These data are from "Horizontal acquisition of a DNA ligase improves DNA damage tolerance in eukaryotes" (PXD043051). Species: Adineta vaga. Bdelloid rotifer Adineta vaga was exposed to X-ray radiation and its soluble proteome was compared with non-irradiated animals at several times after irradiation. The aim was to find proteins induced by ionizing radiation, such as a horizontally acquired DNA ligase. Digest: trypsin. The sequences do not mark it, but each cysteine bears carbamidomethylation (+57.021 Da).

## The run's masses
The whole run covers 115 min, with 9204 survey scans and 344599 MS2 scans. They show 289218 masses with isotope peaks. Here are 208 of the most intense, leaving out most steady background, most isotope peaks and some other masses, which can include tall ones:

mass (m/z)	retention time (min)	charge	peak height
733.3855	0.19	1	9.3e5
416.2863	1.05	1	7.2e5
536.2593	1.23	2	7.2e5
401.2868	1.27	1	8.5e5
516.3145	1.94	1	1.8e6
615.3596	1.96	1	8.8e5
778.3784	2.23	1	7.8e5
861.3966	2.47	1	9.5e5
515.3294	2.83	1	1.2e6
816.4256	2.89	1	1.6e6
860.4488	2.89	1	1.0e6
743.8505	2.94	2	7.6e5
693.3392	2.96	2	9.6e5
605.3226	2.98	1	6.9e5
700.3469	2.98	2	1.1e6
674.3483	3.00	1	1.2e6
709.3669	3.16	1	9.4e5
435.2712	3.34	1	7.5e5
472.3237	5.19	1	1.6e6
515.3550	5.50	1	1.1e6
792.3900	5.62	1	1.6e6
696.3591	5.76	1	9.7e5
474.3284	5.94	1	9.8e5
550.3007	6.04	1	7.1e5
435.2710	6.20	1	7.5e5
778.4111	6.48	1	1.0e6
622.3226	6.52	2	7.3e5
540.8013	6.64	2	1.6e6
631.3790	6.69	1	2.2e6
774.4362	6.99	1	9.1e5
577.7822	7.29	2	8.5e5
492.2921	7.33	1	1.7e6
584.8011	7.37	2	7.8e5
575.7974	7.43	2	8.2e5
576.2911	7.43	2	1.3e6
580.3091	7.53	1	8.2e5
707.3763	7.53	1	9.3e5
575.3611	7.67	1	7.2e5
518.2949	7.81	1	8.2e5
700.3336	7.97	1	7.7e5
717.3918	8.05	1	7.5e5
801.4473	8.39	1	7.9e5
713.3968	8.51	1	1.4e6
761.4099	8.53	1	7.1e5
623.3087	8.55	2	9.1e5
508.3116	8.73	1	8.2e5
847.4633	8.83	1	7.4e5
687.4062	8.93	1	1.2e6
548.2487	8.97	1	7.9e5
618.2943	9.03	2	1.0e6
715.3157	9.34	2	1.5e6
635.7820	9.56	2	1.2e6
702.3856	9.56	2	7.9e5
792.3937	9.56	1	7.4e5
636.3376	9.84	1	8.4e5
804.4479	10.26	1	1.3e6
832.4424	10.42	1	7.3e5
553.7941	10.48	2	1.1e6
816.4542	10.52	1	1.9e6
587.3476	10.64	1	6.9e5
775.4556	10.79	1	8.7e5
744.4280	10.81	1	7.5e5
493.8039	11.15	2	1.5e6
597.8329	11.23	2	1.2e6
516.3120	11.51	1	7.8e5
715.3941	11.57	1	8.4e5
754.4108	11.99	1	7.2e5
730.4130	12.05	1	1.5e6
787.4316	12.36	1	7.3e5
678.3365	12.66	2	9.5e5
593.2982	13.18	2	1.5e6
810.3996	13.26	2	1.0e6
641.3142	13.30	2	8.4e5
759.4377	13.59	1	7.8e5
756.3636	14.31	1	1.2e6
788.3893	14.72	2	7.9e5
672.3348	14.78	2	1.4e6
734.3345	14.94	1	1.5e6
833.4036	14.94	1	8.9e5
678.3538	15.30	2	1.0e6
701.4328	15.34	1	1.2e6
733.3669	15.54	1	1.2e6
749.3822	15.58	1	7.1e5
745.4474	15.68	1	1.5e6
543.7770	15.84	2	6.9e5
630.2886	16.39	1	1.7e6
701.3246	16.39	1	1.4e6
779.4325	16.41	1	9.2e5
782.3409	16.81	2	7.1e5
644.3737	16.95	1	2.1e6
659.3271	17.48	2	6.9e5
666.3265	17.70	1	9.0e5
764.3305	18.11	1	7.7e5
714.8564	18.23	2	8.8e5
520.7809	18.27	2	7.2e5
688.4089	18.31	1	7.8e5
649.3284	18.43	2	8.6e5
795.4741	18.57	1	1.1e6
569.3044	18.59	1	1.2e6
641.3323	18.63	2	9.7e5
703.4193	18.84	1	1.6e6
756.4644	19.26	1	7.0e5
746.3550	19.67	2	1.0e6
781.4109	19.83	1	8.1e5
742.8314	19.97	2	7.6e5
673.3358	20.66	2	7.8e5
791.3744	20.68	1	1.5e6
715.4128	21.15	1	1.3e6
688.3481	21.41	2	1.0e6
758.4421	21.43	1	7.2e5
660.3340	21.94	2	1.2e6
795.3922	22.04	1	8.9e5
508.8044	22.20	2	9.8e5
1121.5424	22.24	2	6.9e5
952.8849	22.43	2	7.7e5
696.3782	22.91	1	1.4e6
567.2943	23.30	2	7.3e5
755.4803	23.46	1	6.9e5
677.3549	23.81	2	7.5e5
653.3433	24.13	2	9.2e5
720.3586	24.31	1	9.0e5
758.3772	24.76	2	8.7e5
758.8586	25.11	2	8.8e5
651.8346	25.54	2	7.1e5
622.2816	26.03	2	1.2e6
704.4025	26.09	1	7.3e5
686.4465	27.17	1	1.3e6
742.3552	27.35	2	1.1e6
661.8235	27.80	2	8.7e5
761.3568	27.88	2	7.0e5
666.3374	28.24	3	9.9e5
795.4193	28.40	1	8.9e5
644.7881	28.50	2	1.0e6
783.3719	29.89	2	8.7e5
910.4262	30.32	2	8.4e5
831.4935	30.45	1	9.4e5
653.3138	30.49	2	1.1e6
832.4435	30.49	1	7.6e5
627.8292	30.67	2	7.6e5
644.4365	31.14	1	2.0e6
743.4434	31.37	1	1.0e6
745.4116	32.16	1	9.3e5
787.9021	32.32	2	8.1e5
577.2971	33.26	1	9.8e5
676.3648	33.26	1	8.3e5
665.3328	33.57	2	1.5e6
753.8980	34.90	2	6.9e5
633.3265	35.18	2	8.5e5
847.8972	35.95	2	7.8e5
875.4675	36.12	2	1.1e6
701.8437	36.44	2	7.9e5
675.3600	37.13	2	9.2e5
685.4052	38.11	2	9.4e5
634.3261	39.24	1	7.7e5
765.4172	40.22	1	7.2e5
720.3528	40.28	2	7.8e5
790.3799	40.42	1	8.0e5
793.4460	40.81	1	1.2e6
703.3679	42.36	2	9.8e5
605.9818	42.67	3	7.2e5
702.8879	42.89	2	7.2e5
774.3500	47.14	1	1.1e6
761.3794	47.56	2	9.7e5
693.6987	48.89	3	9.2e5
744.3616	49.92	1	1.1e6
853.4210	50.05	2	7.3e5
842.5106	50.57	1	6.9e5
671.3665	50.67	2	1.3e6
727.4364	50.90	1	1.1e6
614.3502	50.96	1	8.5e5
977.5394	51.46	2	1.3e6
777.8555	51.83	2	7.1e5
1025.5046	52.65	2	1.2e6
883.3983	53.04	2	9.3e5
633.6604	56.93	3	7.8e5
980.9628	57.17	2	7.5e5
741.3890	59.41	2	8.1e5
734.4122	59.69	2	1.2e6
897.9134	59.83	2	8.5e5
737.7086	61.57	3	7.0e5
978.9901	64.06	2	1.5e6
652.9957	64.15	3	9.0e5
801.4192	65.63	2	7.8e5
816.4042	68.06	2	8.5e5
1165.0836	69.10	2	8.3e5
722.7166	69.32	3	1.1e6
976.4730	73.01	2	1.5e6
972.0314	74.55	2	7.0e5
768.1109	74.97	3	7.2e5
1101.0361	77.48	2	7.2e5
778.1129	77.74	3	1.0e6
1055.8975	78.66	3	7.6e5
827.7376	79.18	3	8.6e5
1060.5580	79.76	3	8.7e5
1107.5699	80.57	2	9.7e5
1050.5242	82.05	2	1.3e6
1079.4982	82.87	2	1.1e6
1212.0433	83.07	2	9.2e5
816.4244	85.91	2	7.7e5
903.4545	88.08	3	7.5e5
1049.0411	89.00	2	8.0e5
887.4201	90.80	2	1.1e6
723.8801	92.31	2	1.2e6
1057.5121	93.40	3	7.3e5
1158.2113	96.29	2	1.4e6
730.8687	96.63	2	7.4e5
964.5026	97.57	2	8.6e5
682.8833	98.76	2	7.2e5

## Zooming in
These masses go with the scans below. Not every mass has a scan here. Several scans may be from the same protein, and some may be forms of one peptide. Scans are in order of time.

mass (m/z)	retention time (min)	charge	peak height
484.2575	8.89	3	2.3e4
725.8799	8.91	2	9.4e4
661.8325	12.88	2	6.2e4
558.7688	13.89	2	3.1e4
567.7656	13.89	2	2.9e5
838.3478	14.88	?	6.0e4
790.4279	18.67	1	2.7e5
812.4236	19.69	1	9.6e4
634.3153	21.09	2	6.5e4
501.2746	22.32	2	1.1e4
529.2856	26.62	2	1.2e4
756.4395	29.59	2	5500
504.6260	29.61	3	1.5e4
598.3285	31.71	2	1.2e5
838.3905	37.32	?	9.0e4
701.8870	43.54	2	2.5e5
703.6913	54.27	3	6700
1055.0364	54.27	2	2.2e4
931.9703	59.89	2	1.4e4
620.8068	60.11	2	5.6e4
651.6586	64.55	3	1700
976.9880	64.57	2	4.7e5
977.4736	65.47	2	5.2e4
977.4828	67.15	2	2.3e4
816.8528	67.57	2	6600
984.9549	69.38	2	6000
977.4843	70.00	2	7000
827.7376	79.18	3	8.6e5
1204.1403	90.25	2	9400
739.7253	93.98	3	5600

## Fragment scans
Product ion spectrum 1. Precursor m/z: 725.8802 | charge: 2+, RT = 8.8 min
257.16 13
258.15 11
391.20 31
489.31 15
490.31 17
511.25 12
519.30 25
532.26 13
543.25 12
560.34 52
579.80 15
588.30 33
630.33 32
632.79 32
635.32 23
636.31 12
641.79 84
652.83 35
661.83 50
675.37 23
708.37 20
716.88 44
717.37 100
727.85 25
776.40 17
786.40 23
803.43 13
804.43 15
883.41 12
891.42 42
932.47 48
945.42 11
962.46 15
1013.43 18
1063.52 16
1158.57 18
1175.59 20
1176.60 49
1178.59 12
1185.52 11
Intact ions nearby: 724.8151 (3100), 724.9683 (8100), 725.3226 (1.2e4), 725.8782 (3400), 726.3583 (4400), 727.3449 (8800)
Identified fragments:
489.31	y4
560.34	y5
675.37	y6
803.43	y7
932.47	y8
1175.59	y10
588.30	y10++
661.83	y11++
391.20	b3
519.30	b4
776.40	b6
891.42	b7
962.46	b8
1063.52	b9
532.26	b9++
1176.60	b10
652.83	b11++
257.16	y2-H2O
258.15	y2-NH3
786.40	y7-NH3
630.33	b5-H2O
945.42	b8-NH3
1158.57	b10-H2O
579.80	b10-H2O++
716.88	precursor-H2O++
717.37	precursor-NH3++
Candidate: KFDKEQDATLQK (near certain, 99%)
Source protein: Uncharacterized protein (IZO911_LOCUS41992, A0A815HJ14, Adineta steineri)

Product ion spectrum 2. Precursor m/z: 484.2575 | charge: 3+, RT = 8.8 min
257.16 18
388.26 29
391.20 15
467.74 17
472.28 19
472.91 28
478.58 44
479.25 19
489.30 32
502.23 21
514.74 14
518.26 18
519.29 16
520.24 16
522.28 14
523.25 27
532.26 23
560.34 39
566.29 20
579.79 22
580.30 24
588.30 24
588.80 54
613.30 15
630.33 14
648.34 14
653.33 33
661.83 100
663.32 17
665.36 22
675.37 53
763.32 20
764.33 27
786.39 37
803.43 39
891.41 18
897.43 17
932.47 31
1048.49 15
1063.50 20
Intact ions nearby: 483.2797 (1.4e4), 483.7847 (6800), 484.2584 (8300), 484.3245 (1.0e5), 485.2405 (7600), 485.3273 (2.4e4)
The same neutral mass as scan 1, at another charge and at about the same time. The peaks in common include scan 1's b9++, y4, y5, y6, y7, y8, y10++ and y11++.
Identified fragments:
388.26	y3
489.30	y4
560.34	y5
675.37	y6
803.43	y7
932.47	y8
588.30	y10++
661.83	y11++
391.20	b3
519.29	b4
648.34	b5
891.41	b7
1063.50	b9
532.26	b9++
588.80	b10++
257.16	y2-H2O
472.28	y4-NH3
786.39	y7-NH3
653.33	y11-NH3++
630.33	b5-H2O
523.25	b9-H2O++
579.79	b10-H2O++
478.58	precursor-NH3+++
520.24	internal FDKE
Candidate: KFDKEQDATLQK (near certain, 99%)
Source protein: Uncharacterized protein (IZO911_LOCUS41992, A0A815HJ14, Adineta steineri)

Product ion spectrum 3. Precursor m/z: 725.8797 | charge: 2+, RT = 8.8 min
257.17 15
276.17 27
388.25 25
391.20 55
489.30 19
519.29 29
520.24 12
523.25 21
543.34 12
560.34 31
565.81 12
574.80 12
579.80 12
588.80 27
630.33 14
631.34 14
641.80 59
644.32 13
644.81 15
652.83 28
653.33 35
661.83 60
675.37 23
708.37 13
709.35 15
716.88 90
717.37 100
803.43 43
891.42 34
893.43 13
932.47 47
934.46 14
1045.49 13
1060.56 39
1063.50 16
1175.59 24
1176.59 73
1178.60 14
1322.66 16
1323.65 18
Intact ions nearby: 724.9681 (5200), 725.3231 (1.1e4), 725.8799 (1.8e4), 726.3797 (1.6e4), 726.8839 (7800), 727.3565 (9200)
Same precursor as scan 1 and at about the same time. The peaks in common include scan 1's b11++, y4, y5, y6, y7, y8, y10 and y11++.
Identified fragments:
388.25	y3
489.30	y4
560.34	y5
675.37	y6
803.43	y7
932.47	y8
1060.56	y9
1175.59	y10
1322.66	y11
661.83	y11++
276.17	b2
391.20	b3
519.29	b4
891.42	b7
1063.50	b9
1176.59	b10
588.80	b10++
652.83	b11++
653.33	y11-NH3++
630.33	b5-H2O
1045.49	b9-H2O
523.25	b9-H2O++
579.80	b10-H2O++
644.32	b11-NH3++
716.88	precursor-H2O++
717.37	precursor-NH3++
520.24	internal FDKE
1323.65	y11 iso1
Candidate: KFDKEQDATLQK (near certain, 99%)
Source protein: Uncharacterized protein (IZO911_LOCUS41992, A0A815HJ14, Adineta steineri)

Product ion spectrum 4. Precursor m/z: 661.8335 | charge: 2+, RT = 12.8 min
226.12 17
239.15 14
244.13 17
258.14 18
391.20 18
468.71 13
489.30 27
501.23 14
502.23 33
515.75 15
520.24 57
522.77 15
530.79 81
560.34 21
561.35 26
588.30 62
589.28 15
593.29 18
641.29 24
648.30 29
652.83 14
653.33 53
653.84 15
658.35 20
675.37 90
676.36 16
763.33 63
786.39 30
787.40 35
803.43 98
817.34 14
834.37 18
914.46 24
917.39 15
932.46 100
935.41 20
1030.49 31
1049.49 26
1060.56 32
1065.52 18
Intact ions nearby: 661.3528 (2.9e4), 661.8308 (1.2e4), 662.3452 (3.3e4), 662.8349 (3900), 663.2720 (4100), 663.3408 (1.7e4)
Against scan 3, the neutral mass is about 128.09 Da lighter. Recurring here: that scan's y4, y5, y6, y7, y8 and y9. Shifted by that mass: that scan's b4 to 391.20 (b3 here), b7 to 763.33 (b6 here), b9 to 935.41 (b8 here).
Identified fragments:
489.30	y4
560.34	y5
675.37	y6
803.43	y7
932.46	y8
1060.56	y9
530.79	y9++
588.30	y10++
391.20	b3
520.24	b4
648.30	b5
763.33	b6
834.37	b7
935.41	b8
258.14	y2-NH3
786.39	y7-NH3
914.46	y8-H2O
502.23	b4-H2O
817.34	b7-NH3
917.39	b8-H2O
1030.49	b9-H2O
515.75	b9-H2O++
652.83	precursor-H2O++
653.33	precursor-NH3++
244.13	internal DK
501.23	internal DKEQ
Candidate: FDKEQDATLQK (near certain, 99%)
Source protein: Uncharacterized protein (IZO911_LOCUS41992, A0A815HJ14, Adineta steineri)

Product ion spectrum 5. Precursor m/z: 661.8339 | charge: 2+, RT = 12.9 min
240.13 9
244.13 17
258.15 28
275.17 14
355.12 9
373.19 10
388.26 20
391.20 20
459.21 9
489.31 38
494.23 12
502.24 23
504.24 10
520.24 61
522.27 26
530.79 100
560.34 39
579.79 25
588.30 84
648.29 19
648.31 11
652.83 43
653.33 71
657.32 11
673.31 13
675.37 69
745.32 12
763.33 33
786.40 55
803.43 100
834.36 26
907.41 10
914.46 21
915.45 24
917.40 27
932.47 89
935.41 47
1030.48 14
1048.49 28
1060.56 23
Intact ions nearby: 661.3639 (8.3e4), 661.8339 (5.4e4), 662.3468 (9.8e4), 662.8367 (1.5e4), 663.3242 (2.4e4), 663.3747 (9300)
Same precursor as scan 4 and at about the same time. The peaks in common include that scan's y4, y5, y6, y7, y8, y9, y9++ and y10++.
Identified fragments:
275.17	y2
388.26	y3
489.31	y4
560.34	y5
675.37	y6
803.43	y7
932.47	y8
1060.56	y9
530.79	y9++
588.30	y10++
391.20	b3
520.24	b4
648.29	b5
763.33	b6
834.36	b7
935.41	b8
1048.49	b9
258.15	y2-NH3
786.40	y7-NH3
914.46	y8-H2O
915.45	y8-NH3
522.27	y9-NH3++
579.79	y10-NH3++
373.19	b3-H2O
502.24	b4-H2O
745.32	b6-H2O
917.40	b8-H2O
459.21	b8-H2O++
1030.48	b9-H2O
907.41	a8
652.83	precursor-H2O++
653.33	precursor-NH3++
244.13	internal DK
Candidate: FDKEQDATLQK (near certain, 99%)
Source protein: Uncharacterized protein (IZO911_LOCUS41992, A0A815HJ14, Adineta steineri)

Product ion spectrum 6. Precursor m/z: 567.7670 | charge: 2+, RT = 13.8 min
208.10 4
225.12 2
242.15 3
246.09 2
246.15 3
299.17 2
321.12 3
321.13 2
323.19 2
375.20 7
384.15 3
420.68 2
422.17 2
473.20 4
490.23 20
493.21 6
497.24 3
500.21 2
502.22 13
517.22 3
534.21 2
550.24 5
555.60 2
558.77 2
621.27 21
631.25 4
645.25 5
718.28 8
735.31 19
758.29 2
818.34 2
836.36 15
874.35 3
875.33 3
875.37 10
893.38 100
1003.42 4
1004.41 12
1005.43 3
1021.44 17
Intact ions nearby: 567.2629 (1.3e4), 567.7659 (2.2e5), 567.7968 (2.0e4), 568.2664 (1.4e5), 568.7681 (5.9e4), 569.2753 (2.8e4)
Identified fragments:
246.15	y2
375.20	y3
490.23	y4
621.27	y5
735.31	y6
836.36	y7
893.38	y8
1021.44	y9
242.15	b2
299.17	b3
473.20	y4-NH3
718.28	y6-NH3
818.34	y7-H2O
875.37	y8-H2O
1003.42	y9-H2O
1004.41	y9-NH3
502.22	y9-H2O++
225.12	b2-NH3
497.24	b5-NH3
246.09	internal NM
Candidate: LQGTNMDEAR (near certain, 99%)
Source protein: Succinate--CoA ligase [GDP-forming] subunit beta, mitochondrial (EDS130_LOCUS8621, A0A813XYJ7, Adineta ricciae)

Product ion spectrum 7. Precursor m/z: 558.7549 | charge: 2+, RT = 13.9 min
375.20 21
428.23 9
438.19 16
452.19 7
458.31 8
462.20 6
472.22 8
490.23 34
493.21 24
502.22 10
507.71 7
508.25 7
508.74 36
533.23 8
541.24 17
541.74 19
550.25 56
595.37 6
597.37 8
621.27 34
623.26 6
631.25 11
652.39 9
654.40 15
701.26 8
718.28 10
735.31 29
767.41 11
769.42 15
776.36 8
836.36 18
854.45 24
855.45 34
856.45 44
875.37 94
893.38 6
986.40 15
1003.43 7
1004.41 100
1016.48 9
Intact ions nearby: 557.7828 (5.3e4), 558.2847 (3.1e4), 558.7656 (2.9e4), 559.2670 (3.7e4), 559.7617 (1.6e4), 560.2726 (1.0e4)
Identified fragments: none
Candidate: no confident match

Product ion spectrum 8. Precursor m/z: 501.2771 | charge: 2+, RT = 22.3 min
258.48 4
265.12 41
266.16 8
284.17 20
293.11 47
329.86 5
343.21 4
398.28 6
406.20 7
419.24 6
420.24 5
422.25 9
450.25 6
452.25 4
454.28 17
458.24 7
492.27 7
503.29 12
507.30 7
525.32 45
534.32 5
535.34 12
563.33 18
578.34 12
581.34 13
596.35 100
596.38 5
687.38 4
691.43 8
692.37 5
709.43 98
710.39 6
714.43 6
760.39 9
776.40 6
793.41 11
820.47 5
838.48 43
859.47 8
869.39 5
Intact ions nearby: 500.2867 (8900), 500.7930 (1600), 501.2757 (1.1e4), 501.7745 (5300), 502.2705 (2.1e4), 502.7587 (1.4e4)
Identified fragments:
284.17	y2
454.28	y4
525.32	y5
596.35	y6
709.43	y7
838.48	y8
293.11	b2
406.20	b3
266.16	y2-H2O
820.47	y8-H2O
265.12	a2
492.27	precursor-H2O++
Candidate: YEIAAGLHK (near certain, 99%)
Source protein: 60S ribosomal protein L36 (XAT740_LOCUS28827, A0A815DDX6, Adineta ricciae)

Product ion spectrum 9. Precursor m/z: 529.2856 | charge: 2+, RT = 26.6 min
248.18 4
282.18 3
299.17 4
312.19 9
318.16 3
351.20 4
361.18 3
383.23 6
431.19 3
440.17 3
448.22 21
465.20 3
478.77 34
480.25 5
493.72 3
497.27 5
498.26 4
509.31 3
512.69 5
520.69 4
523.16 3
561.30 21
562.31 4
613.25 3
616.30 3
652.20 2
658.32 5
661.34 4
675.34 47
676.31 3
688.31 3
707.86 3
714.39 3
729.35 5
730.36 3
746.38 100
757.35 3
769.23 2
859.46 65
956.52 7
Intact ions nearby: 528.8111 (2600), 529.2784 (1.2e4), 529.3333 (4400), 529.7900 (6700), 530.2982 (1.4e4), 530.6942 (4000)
Identified fragments:
361.18	y3
448.22	y4
561.30	y5
675.34	y6
746.38	y7
859.46	y8
956.52	y9
478.77	y9++
312.19	b3
383.23	b4
497.27	b5
431.19	y4-NH3
658.32	y6-NH3
729.35	y7-NH3
480.25	b5-NH3
282.18	internal PLA
299.17	internal LAN
509.31	internal PLANI
Candidate: TPLANISGER (near certain, 99%)
Source protein: Proteasome activator complex subunit 4 (EDS130_LOCUS6222, A0A813UG13, Adineta ricciae)

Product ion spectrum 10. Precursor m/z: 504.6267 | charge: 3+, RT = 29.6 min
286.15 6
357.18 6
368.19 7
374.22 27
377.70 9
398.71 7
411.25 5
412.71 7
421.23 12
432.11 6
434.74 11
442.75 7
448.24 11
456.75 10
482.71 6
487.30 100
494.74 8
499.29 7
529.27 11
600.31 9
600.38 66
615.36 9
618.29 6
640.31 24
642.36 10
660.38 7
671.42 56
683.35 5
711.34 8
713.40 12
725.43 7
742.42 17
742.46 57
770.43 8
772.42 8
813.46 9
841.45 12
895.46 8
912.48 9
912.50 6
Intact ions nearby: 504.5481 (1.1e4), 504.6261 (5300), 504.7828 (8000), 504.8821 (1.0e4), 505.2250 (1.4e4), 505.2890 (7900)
Identified fragments:
374.22	y3
487.30	y4
600.38	y5
671.42	y6
742.46	y7
529.27	b4
642.36	b5
770.43	b6
841.45	b7
421.23	b7++
912.48	b8
456.75	b8++
286.15	y2-NH3
357.18	y3-NH3
725.43	y7-NH3
412.71	b7-NH3++
895.46	b8-NH3
448.24	b8-NH3++
660.38	b12-H2O++
742.42	a6
813.46	a7
Candidate: KRDELQAAILAQR (near certain, 99%)
Source protein: 60S ribosomal protein L36 (XAT740_LOCUS28827, A0A815DDX6, Adineta ricciae)

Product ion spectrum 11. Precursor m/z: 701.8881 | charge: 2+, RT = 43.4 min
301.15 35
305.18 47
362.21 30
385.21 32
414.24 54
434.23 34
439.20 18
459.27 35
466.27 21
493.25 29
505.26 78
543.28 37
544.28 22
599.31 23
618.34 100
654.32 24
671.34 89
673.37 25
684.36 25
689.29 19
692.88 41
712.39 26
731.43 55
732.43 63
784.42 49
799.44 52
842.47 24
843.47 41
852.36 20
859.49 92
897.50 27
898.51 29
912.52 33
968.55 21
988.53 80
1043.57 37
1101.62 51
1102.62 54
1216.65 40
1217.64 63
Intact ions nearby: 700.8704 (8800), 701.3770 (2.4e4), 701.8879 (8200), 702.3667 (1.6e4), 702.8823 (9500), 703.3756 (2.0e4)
Identified fragments: none
Candidate: no reliable match
A peptide near this m/z would explain some peaks: GKDLEQIIAEGTK (2+), giving b3 301.15, y3 305.18, b4 414.24, y4 434.23, y5 505.26, y6 618.34, y7 731.43, b7 784.42, y8 859.49, b8 897.50, b9 968.55, y9 988.53, y10 1101.62, y11 1216.65

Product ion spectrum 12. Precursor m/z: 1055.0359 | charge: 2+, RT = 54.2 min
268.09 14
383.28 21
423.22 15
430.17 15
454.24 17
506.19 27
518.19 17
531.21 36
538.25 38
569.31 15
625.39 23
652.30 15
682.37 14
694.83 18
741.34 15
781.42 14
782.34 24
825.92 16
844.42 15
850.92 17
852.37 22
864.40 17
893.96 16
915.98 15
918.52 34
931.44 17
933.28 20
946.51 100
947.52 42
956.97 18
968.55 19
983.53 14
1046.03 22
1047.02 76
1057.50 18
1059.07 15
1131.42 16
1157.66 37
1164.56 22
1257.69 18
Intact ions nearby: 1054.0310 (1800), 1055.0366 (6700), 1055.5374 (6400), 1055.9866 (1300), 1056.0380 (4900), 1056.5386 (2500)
Identified fragments:
423.22	y3
538.25	y4
652.30	y5
852.37	y7
383.28	b3
625.39	b5
946.51	b8
1257.69	b11
781.42	b7-H2O
918.52	a8
1046.03	precursor-H2O++
Candidate: RILNQSSFPITAENDFEK (very likely, 90%)
Source protein: Succinate--CoA ligase [GDP-forming] subunit beta, mitochondrial (EDS130_LOCUS8621, A0A813XYJ7, Adineta ricciae)

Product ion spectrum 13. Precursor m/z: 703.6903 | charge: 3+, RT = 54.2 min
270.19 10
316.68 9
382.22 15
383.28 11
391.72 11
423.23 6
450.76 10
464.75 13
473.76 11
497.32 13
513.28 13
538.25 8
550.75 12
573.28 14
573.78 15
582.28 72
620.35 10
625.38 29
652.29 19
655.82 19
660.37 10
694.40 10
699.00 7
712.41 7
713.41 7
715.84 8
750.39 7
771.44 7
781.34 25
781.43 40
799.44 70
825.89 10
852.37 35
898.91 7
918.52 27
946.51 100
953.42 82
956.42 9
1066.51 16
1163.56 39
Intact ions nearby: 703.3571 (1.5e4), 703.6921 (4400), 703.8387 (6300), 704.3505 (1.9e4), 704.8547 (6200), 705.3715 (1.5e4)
The same neutral mass as scan 12, in a different charge state and at about the same time. The peaks in common include scan 12's b3, b5, b8, y3, y4, y5 and y7.
Identified fragments:
423.23	y3
538.25	y4
652.29	y5
781.34	y6
852.37	y7
953.42	y8
1066.51	y9
1163.56	y10
582.28	y10++
655.82	y11++
270.19	b2
383.28	b3
497.32	b4
625.38	b5
712.41	b6
799.44	b7
946.51	b8
473.76	b8++
573.28	y10-H2O++
573.78	y10-NH3++
694.40	b6-H2O
781.43	b7-H2O
464.75	b8-H2O++
513.28	b9-H2O++
620.35	b11-H2O++
771.44	a7
918.52	a8
Candidate: RILNQSSFPITAENDFEK (near certain, 99%)
Source protein: Succinate--CoA ligase [GDP-forming] subunit beta, mitochondrial (EDS130_LOCUS8621, A0A813XYJ7, Adineta ricciae)

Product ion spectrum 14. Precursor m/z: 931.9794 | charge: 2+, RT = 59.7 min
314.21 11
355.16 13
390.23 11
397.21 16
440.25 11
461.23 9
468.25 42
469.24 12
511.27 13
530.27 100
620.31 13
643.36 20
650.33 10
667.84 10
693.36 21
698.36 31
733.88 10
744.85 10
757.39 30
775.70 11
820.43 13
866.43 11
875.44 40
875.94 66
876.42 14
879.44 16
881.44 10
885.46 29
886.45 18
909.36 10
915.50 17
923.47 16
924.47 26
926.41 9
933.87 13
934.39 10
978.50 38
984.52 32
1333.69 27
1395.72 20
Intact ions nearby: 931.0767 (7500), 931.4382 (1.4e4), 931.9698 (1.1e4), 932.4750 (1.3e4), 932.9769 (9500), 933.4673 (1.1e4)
Identified fragments: none
Candidate: no confident match

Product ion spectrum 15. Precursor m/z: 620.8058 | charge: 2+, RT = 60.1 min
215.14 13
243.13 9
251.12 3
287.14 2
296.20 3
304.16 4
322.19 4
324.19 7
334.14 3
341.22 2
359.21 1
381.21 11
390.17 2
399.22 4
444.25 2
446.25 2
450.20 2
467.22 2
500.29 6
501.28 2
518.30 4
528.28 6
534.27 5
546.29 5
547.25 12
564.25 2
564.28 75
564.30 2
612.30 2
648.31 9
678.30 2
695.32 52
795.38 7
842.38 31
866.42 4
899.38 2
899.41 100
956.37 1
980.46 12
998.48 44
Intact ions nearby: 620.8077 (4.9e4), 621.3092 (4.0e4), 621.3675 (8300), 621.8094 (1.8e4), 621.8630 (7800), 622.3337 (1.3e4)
Identified fragments:
304.16	y2
467.22	y3
564.28	y4
695.32	y5
842.38	y6
899.41	y7
998.48	y8
243.13	b2
399.22	b4
546.29	b5
287.14	y2-NH3
450.20	y3-NH3
547.25	y4-NH3
678.30	y5-NH3
980.46	y8-H2O
324.19	b3-H2O
381.21	b4-H2O
528.28	b5-H2O
215.14	a2
518.30	a5
612.30	precursor-NH3++
390.17	internal PYE
Candidate: ELVGFMPYER (near certain, 99%)
Source protein: 60S ribosomal protein L36 (XAT740_LOCUS28827, A0A815DDX6, Adineta ricciae)

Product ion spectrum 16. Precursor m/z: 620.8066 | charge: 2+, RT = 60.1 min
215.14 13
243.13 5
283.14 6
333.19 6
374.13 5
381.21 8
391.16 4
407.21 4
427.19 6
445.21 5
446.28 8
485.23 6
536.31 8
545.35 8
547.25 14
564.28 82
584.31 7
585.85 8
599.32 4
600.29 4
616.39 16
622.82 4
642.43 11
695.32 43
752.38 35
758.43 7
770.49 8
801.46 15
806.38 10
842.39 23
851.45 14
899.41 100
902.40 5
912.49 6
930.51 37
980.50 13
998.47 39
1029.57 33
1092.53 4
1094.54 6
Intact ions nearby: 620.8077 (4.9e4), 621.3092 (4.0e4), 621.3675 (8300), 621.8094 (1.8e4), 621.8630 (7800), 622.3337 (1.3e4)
The same precursor as scan 15 and at about the same time. The peaks in common include that scan's b2, y4, y5, y6, y7 and y8.
Identified fragments:
564.28	y4
695.32	y5
842.39	y6
899.41	y7
998.47	y8
243.13	b2
547.25	y4-NH3
1094.54	y9-NH3
381.21	b4-H2O
215.14	a2
Candidate: ELVGFMPYER (near certain, 99%)
Source protein: 60S ribosomal protein L36 (XAT740_LOCUS28827, A0A815DDX6, Adineta ricciae)

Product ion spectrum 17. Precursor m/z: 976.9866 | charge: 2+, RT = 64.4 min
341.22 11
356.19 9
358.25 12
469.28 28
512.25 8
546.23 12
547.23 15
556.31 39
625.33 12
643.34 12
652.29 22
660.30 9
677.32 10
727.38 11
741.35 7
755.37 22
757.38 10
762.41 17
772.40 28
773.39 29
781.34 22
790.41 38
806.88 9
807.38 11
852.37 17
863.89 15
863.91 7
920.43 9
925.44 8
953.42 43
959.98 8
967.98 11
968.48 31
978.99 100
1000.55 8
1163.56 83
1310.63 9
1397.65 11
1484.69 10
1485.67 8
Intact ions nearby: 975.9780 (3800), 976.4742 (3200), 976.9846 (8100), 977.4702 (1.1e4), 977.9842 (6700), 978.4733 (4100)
Compared with scan 13, this peptide measures about 156.09 Da lighter. Shared peaks include scan 13's y5, y6, y7, y8 and y10. Moved by the same mass: that scan's b5 to 469.28 (b4 here), b6 to 556.31 (b5 here), b8 to 790.41 (b7 here).
Identified fragments:
652.29	y5
781.34	y6
852.37	y7
953.42	y8
1163.56	y10
1310.63	y11
1397.65	y12
1484.69	y13
806.88	y14++
863.89	y15++
920.43	y16++
341.22	b3
469.28	b4
556.31	b5
643.34	b6
790.41	b7
1000.55	b9
625.33	b6-H2O
772.40	b7-H2O
773.39	b7-NH3
762.41	a7
967.98	precursor-H2O++
968.48	precursor-NH3++
356.19	internal LNQ
807.38	y14++ iso1
Candidate: ILNQSSFPITAENDFEK (near certain, 99%)
Source protein: Succinate--CoA ligase [GDP-forming] subunit beta, mitochondrial (EDS130_LOCUS8621, A0A813XYJ7, Adineta ricciae)

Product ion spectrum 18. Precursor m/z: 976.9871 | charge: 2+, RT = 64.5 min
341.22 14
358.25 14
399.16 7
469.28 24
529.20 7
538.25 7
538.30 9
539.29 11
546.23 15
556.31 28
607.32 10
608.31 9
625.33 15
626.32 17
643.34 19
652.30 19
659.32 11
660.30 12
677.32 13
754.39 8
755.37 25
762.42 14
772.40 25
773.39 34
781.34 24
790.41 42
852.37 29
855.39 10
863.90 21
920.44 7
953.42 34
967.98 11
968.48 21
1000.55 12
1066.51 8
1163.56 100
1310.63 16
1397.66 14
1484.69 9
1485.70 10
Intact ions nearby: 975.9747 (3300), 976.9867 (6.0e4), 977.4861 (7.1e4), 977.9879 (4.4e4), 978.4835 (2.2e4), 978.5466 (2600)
Same precursor as scan 17 and at about the same time. Recurring here: that scan's y7, y8, y10, y11, y12, y13, y15++ and y16++.
Identified fragments:
538.25	y4
652.30	y5
781.34	y6
852.37	y7
953.42	y8
1066.51	y9
1163.56	y10
1310.63	y11
1397.66	y12
1484.69	y13
863.90	y15++
920.44	y16++
341.22	b3
469.28	b4
556.31	b5
643.34	b6
790.41	b7
1000.55	b9
855.39	y15-NH3++
538.30	b5-H2O
539.29	b5-NH3
625.33	b6-H2O
626.32	b6-NH3
772.40	b7-H2O
773.39	b7-NH3
762.42	a7
967.98	precursor-H2O++
968.48	precursor-NH3++
1485.70	y13 iso1
Candidate: ILNQSSFPITAENDFEK (near certain, 99%)
Source protein: Succinate--CoA ligase [GDP-forming] subunit beta, mitochondrial (EDS130_LOCUS8621, A0A813XYJ7, Adineta ricciae)

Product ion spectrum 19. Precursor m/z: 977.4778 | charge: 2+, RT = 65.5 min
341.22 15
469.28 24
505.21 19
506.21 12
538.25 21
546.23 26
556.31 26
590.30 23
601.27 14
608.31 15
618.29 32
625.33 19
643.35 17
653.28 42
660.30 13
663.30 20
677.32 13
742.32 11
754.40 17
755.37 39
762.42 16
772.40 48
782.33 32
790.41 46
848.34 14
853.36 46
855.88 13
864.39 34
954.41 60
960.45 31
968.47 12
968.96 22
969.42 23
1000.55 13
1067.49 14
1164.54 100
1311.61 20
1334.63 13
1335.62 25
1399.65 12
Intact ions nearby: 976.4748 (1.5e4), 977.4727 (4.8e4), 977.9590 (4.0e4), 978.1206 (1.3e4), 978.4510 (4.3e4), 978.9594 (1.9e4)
Against scan 18, this peptide measures about 0.98 Da heavier. The peaks in common include that scan's b3, b4, b5, b7, b9 and y4. Shifted by that mass: that scan's y5 to 653.28, y6 to 782.33, y7 to 853.36, y8 to 954.41, y9 to 1067.49.
Identified fragments:
538.25	y4
653.28	y5
782.33	y6
853.36	y7
954.41	y8
1067.49	y9
1164.54	y10
1311.61	y11
864.39	y15++
341.22	b3
469.28	b4
556.31	b5
790.41	b7
1000.55	b9
855.88	y15-NH3++
625.33	b6-H2O
772.40	b7-H2O
762.42	a7
968.47	precursor-H2O++
968.96	precursor-NH3++
Candidate: ILNQSSFPITAEN[Deamidated]DFEK (near certain, 98%)
Source protein: Succinate--CoA ligase [GDP-forming] subunit beta, mitochondrial (EDS130_LOCUS8621, A0A813XYJ7, Adineta ricciae)

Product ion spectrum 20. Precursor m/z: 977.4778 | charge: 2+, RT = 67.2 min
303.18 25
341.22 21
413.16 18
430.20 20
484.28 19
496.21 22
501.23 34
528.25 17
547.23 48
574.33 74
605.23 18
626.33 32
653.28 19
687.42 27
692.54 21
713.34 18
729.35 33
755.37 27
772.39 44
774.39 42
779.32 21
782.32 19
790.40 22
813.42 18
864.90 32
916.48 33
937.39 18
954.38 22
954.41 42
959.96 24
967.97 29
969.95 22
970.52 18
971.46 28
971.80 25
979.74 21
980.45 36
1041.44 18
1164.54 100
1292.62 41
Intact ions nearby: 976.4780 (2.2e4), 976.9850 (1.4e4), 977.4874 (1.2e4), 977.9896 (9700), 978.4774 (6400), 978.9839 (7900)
The same precursor as scan 19, but 2 min later. The peaks in common include scan 19's b3, y5, y6, y8 and y10.
Identified fragments:
653.28	y5
782.32	y6
954.41	y8
1164.54	y10
341.22	b3
937.39	y8-NH3
772.39	b7-H2O
Candidate: ILNQSSFPITAEN[Deamidated]DFEK (toss-up, 55%)
Source protein: Succinate--CoA ligase [GDP-forming] subunit beta, mitochondrial (EDS130_LOCUS8621, A0A813XYJ7, Adineta ricciae), if the peptide is right

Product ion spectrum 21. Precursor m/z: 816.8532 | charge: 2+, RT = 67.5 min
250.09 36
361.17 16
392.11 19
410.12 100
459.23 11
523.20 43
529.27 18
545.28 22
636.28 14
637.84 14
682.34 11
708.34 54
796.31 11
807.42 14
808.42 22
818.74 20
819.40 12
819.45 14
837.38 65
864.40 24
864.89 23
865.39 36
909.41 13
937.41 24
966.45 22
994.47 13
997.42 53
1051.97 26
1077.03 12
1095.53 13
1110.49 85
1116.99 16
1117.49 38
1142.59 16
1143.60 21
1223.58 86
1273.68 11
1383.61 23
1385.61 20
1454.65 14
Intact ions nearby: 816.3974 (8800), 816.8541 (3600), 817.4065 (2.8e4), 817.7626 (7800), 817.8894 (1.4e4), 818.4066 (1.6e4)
Identified fragments: none
Candidate: no confident match

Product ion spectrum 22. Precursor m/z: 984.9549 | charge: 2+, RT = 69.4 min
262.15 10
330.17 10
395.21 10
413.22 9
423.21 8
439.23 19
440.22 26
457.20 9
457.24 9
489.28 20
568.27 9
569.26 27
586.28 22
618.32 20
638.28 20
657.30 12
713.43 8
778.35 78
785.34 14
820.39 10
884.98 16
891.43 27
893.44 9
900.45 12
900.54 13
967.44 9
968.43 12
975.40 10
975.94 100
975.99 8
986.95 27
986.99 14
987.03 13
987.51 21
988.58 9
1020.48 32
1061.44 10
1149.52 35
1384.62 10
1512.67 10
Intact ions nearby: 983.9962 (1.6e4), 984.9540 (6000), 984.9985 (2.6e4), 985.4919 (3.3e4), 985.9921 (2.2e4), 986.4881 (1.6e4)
Identified fragments:
262.15	y2
489.28	y4
618.32	y5
778.35	y6
891.43	y7
1020.48	y8
1149.52	y9
1512.67	y12
457.24	b4
586.28	b5
820.39	b7
439.23	b4-H2O
440.22	b4-NH3
568.27	b5-H2O
569.26	b5-NH3
1061.44	b9-NH3
975.94	precursor-H2O++
330.17	internal SLE
Candidate: QQSLESFEEICENLSR (near certain, 99%)
Source protein: Proteasome activator complex subunit 4 (EDS130_LOCUS6222, A0A813UG13, Adineta ricciae)

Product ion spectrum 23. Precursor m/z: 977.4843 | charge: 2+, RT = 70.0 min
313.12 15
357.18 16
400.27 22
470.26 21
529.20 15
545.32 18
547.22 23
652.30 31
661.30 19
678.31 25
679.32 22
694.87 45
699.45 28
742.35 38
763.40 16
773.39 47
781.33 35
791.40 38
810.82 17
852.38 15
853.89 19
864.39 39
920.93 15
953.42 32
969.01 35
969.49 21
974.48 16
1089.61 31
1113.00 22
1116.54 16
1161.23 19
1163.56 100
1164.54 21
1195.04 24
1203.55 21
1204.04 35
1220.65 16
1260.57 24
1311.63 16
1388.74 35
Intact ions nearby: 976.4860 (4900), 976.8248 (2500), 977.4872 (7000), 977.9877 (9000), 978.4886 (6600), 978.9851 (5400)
Against scan 18, the neutral mass is about 0.99 Da heavier. Shared peaks include scan 18's y5, y6, y7, y8 and y10. Moved by the same mass, divided by the ion's charge: that scan's b4 to 470.26, b7 to 791.40, y15++ to 864.39, y16++ to 920.93.
Identified fragments:
652.30	y5
781.33	y6
852.38	y7
953.42	y8
1163.56	y10
864.39	y15++
920.93	y16++
470.26	b4
791.40	b7
773.39	b7-H2O
763.40	a7
357.18	internal LNQ[Deamidated]
Candidate: ILNQ[Deamidated]SSFPITAENDFEK (toss-up, 50%); or ILN[Deamidated]QSSFPITAENDFEK (toss-up, 45%)
Source protein: Succinate--CoA ligase [GDP-forming] subunit beta, mitochondrial (EDS130_LOCUS8621, A0A813XYJ7, Adineta ricciae)

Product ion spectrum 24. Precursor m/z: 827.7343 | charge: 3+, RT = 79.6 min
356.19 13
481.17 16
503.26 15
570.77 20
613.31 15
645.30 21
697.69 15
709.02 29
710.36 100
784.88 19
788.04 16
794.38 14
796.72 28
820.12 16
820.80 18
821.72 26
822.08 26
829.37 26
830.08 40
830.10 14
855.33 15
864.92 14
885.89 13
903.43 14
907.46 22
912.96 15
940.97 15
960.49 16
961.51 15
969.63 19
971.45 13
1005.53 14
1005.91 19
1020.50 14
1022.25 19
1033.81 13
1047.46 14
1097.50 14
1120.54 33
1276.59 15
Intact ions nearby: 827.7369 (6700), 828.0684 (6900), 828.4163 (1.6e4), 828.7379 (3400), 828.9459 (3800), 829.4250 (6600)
Identified fragments: none
Candidate: no reliable match

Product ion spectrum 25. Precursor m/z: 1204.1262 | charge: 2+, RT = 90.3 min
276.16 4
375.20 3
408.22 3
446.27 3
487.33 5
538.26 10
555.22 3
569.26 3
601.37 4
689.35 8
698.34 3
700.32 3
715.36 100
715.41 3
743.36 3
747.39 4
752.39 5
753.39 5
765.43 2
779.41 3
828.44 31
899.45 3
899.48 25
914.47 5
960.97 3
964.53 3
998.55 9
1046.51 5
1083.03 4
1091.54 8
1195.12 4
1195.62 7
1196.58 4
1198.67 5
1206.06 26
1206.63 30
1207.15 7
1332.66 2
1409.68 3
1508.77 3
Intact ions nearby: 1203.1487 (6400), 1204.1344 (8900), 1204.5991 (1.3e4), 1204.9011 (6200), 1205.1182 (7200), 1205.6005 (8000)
Identified fragments: none
Candidate: none found

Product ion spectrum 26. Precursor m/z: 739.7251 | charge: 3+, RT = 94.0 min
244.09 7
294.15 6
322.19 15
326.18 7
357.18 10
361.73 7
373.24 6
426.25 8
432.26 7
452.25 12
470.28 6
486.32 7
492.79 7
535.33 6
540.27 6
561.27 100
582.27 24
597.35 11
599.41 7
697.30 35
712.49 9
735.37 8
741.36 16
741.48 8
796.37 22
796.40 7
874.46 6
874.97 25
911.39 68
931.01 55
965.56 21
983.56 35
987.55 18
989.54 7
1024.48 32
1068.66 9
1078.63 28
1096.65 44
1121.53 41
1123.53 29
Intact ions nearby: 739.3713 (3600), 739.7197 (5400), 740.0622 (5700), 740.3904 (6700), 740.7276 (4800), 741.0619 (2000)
Identified fragments:
322.19	y2
582.27	y4
697.30	y5
796.37	y6
911.39	y7
1024.48	y8
1121.53	y9
561.27	y9++
874.46	y14++
931.01	y15++
987.55	y16++
244.09	b2
357.18	b3
983.56	b8
1096.65	b9
597.35	b10++
452.25	b4-H2O
965.56	b8-H2O
1078.63	b9-H2O
874.97	b15-H2O++
1068.66	a9
540.27	internal PIDVD
Candidate: ENIILRPFIPIDVDMEFR (near certain, 99%)
Source protein: Cell division cycle protein 123 homolog (OKA104_LOCUS21981, A0A819EZ84, Adineta steineri)

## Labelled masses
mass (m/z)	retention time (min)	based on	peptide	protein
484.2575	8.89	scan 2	KFDKEQDATLQK	Uncharacterized protein (A0A815HJ14)
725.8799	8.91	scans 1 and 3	KFDKEQDATLQK	Uncharacterized protein (A0A815HJ14)
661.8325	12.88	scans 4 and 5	FDKEQDATLQK	Uncharacterized protein (A0A815HJ14)
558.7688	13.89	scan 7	not assigned	-
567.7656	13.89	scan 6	LQGTNMDEAR	Succinate--CoA ligase [GDP-forming] subunit beta, mitochondrial (A0A813XYJ7)
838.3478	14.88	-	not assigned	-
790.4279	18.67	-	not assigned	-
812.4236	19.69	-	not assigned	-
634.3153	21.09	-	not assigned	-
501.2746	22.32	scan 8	YEIAAGLHK	60S ribosomal protein L36 (A0A815DDX6)
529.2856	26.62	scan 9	TPLANISGER	Proteasome activator complex subunit 4 (A0A813UG13)
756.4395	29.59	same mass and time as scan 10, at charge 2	KRDELQAAILAQR	60S ribosomal protein L36 (A0A815DDX6)
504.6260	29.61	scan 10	KRDELQAAILAQR	60S ribosomal protein L36 (A0A815DDX6)
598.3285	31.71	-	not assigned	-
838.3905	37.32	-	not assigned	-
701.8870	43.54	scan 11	not assigned	-
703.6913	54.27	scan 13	RILNQSSFPITAENDFEK	Succinate--CoA ligase [GDP-forming] subunit beta, mitochondrial (A0A813XYJ7)
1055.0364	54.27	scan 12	RILNQSSFPITAENDFEK	Succinate--CoA ligase [GDP-forming] subunit beta, mitochondrial (A0A813XYJ7)
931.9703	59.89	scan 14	not assigned	-
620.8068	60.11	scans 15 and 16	ELVGFMPYER	60S ribosomal protein L36 (A0A815DDX6)
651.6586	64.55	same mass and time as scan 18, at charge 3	ILNQSSFPITAENDFEK	Succinate--CoA ligase [GDP-forming] subunit beta, mitochondrial (A0A813XYJ7)
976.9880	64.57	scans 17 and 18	ILNQSSFPITAENDFEK	Succinate--CoA ligase [GDP-forming] subunit beta, mitochondrial (A0A813XYJ7)
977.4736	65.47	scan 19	ILNQSSFPITAEN[Deamidated]DFEK	Succinate--CoA ligase [GDP-forming] subunit beta, mitochondrial (A0A813XYJ7)
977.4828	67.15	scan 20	ILNQSSFPITAEN[Deamidated]DFEK (uncertain)	Succinate--CoA ligase [GDP-forming] subunit beta, mitochondrial (A0A813XYJ7), if the peptide is right
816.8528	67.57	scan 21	not assigned	-
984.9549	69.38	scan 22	QQSLESFEEICENLSR	Proteasome activator complex subunit 4 (A0A813UG13)
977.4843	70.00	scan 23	ILNQ[Deamidated]SSFPITAENDFEK (site uncertain)	Succinate--CoA ligase [GDP-forming] subunit beta, mitochondrial (A0A813XYJ7)
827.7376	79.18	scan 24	not assigned	-
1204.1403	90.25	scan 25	not assigned	-
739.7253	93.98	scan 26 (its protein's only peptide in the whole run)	ENIILRPFIPIDVDMEFR	Cell division cycle protein 123 homolog (A0A819EZ84) (rests on one peptide)

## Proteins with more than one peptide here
- Scans 1, 2, 3, 4 and 5: 2 peptides of Uncharacterized protein (IZO911_LOCUS41992, A0A815HJ14, Adineta steineri). These scans cover residues 61-72 of its 156 residues.
- Scans 6, 12, 13, 17, 18, 19 and 23: 3 peptides of Succinate--CoA ligase [GDP-forming] subunit beta, mitochondrial (EDS130_LOCUS8621, A0A813XYJ7, Adineta ricciae). These scans cover residues 392-419 of its 432 residues. Scan 20 may belong here too.
- Scans 8, 10, 15 and 16: 3 peptides of 60S ribosomal protein L36 (XAT740_LOCUS28827, A0A815DDX6, Adineta ricciae). These scans cover residues 33-41, 75-84 and 115-127 of its 131 residues.
- Scans 9 and 22: 2 peptides of Proteasome activator complex subunit 4 (EDS130_LOCUS6222, A0A813UG13, Adineta ricciae). These scans cover residues 26-41 and 1511-1520 of its 1793 residues.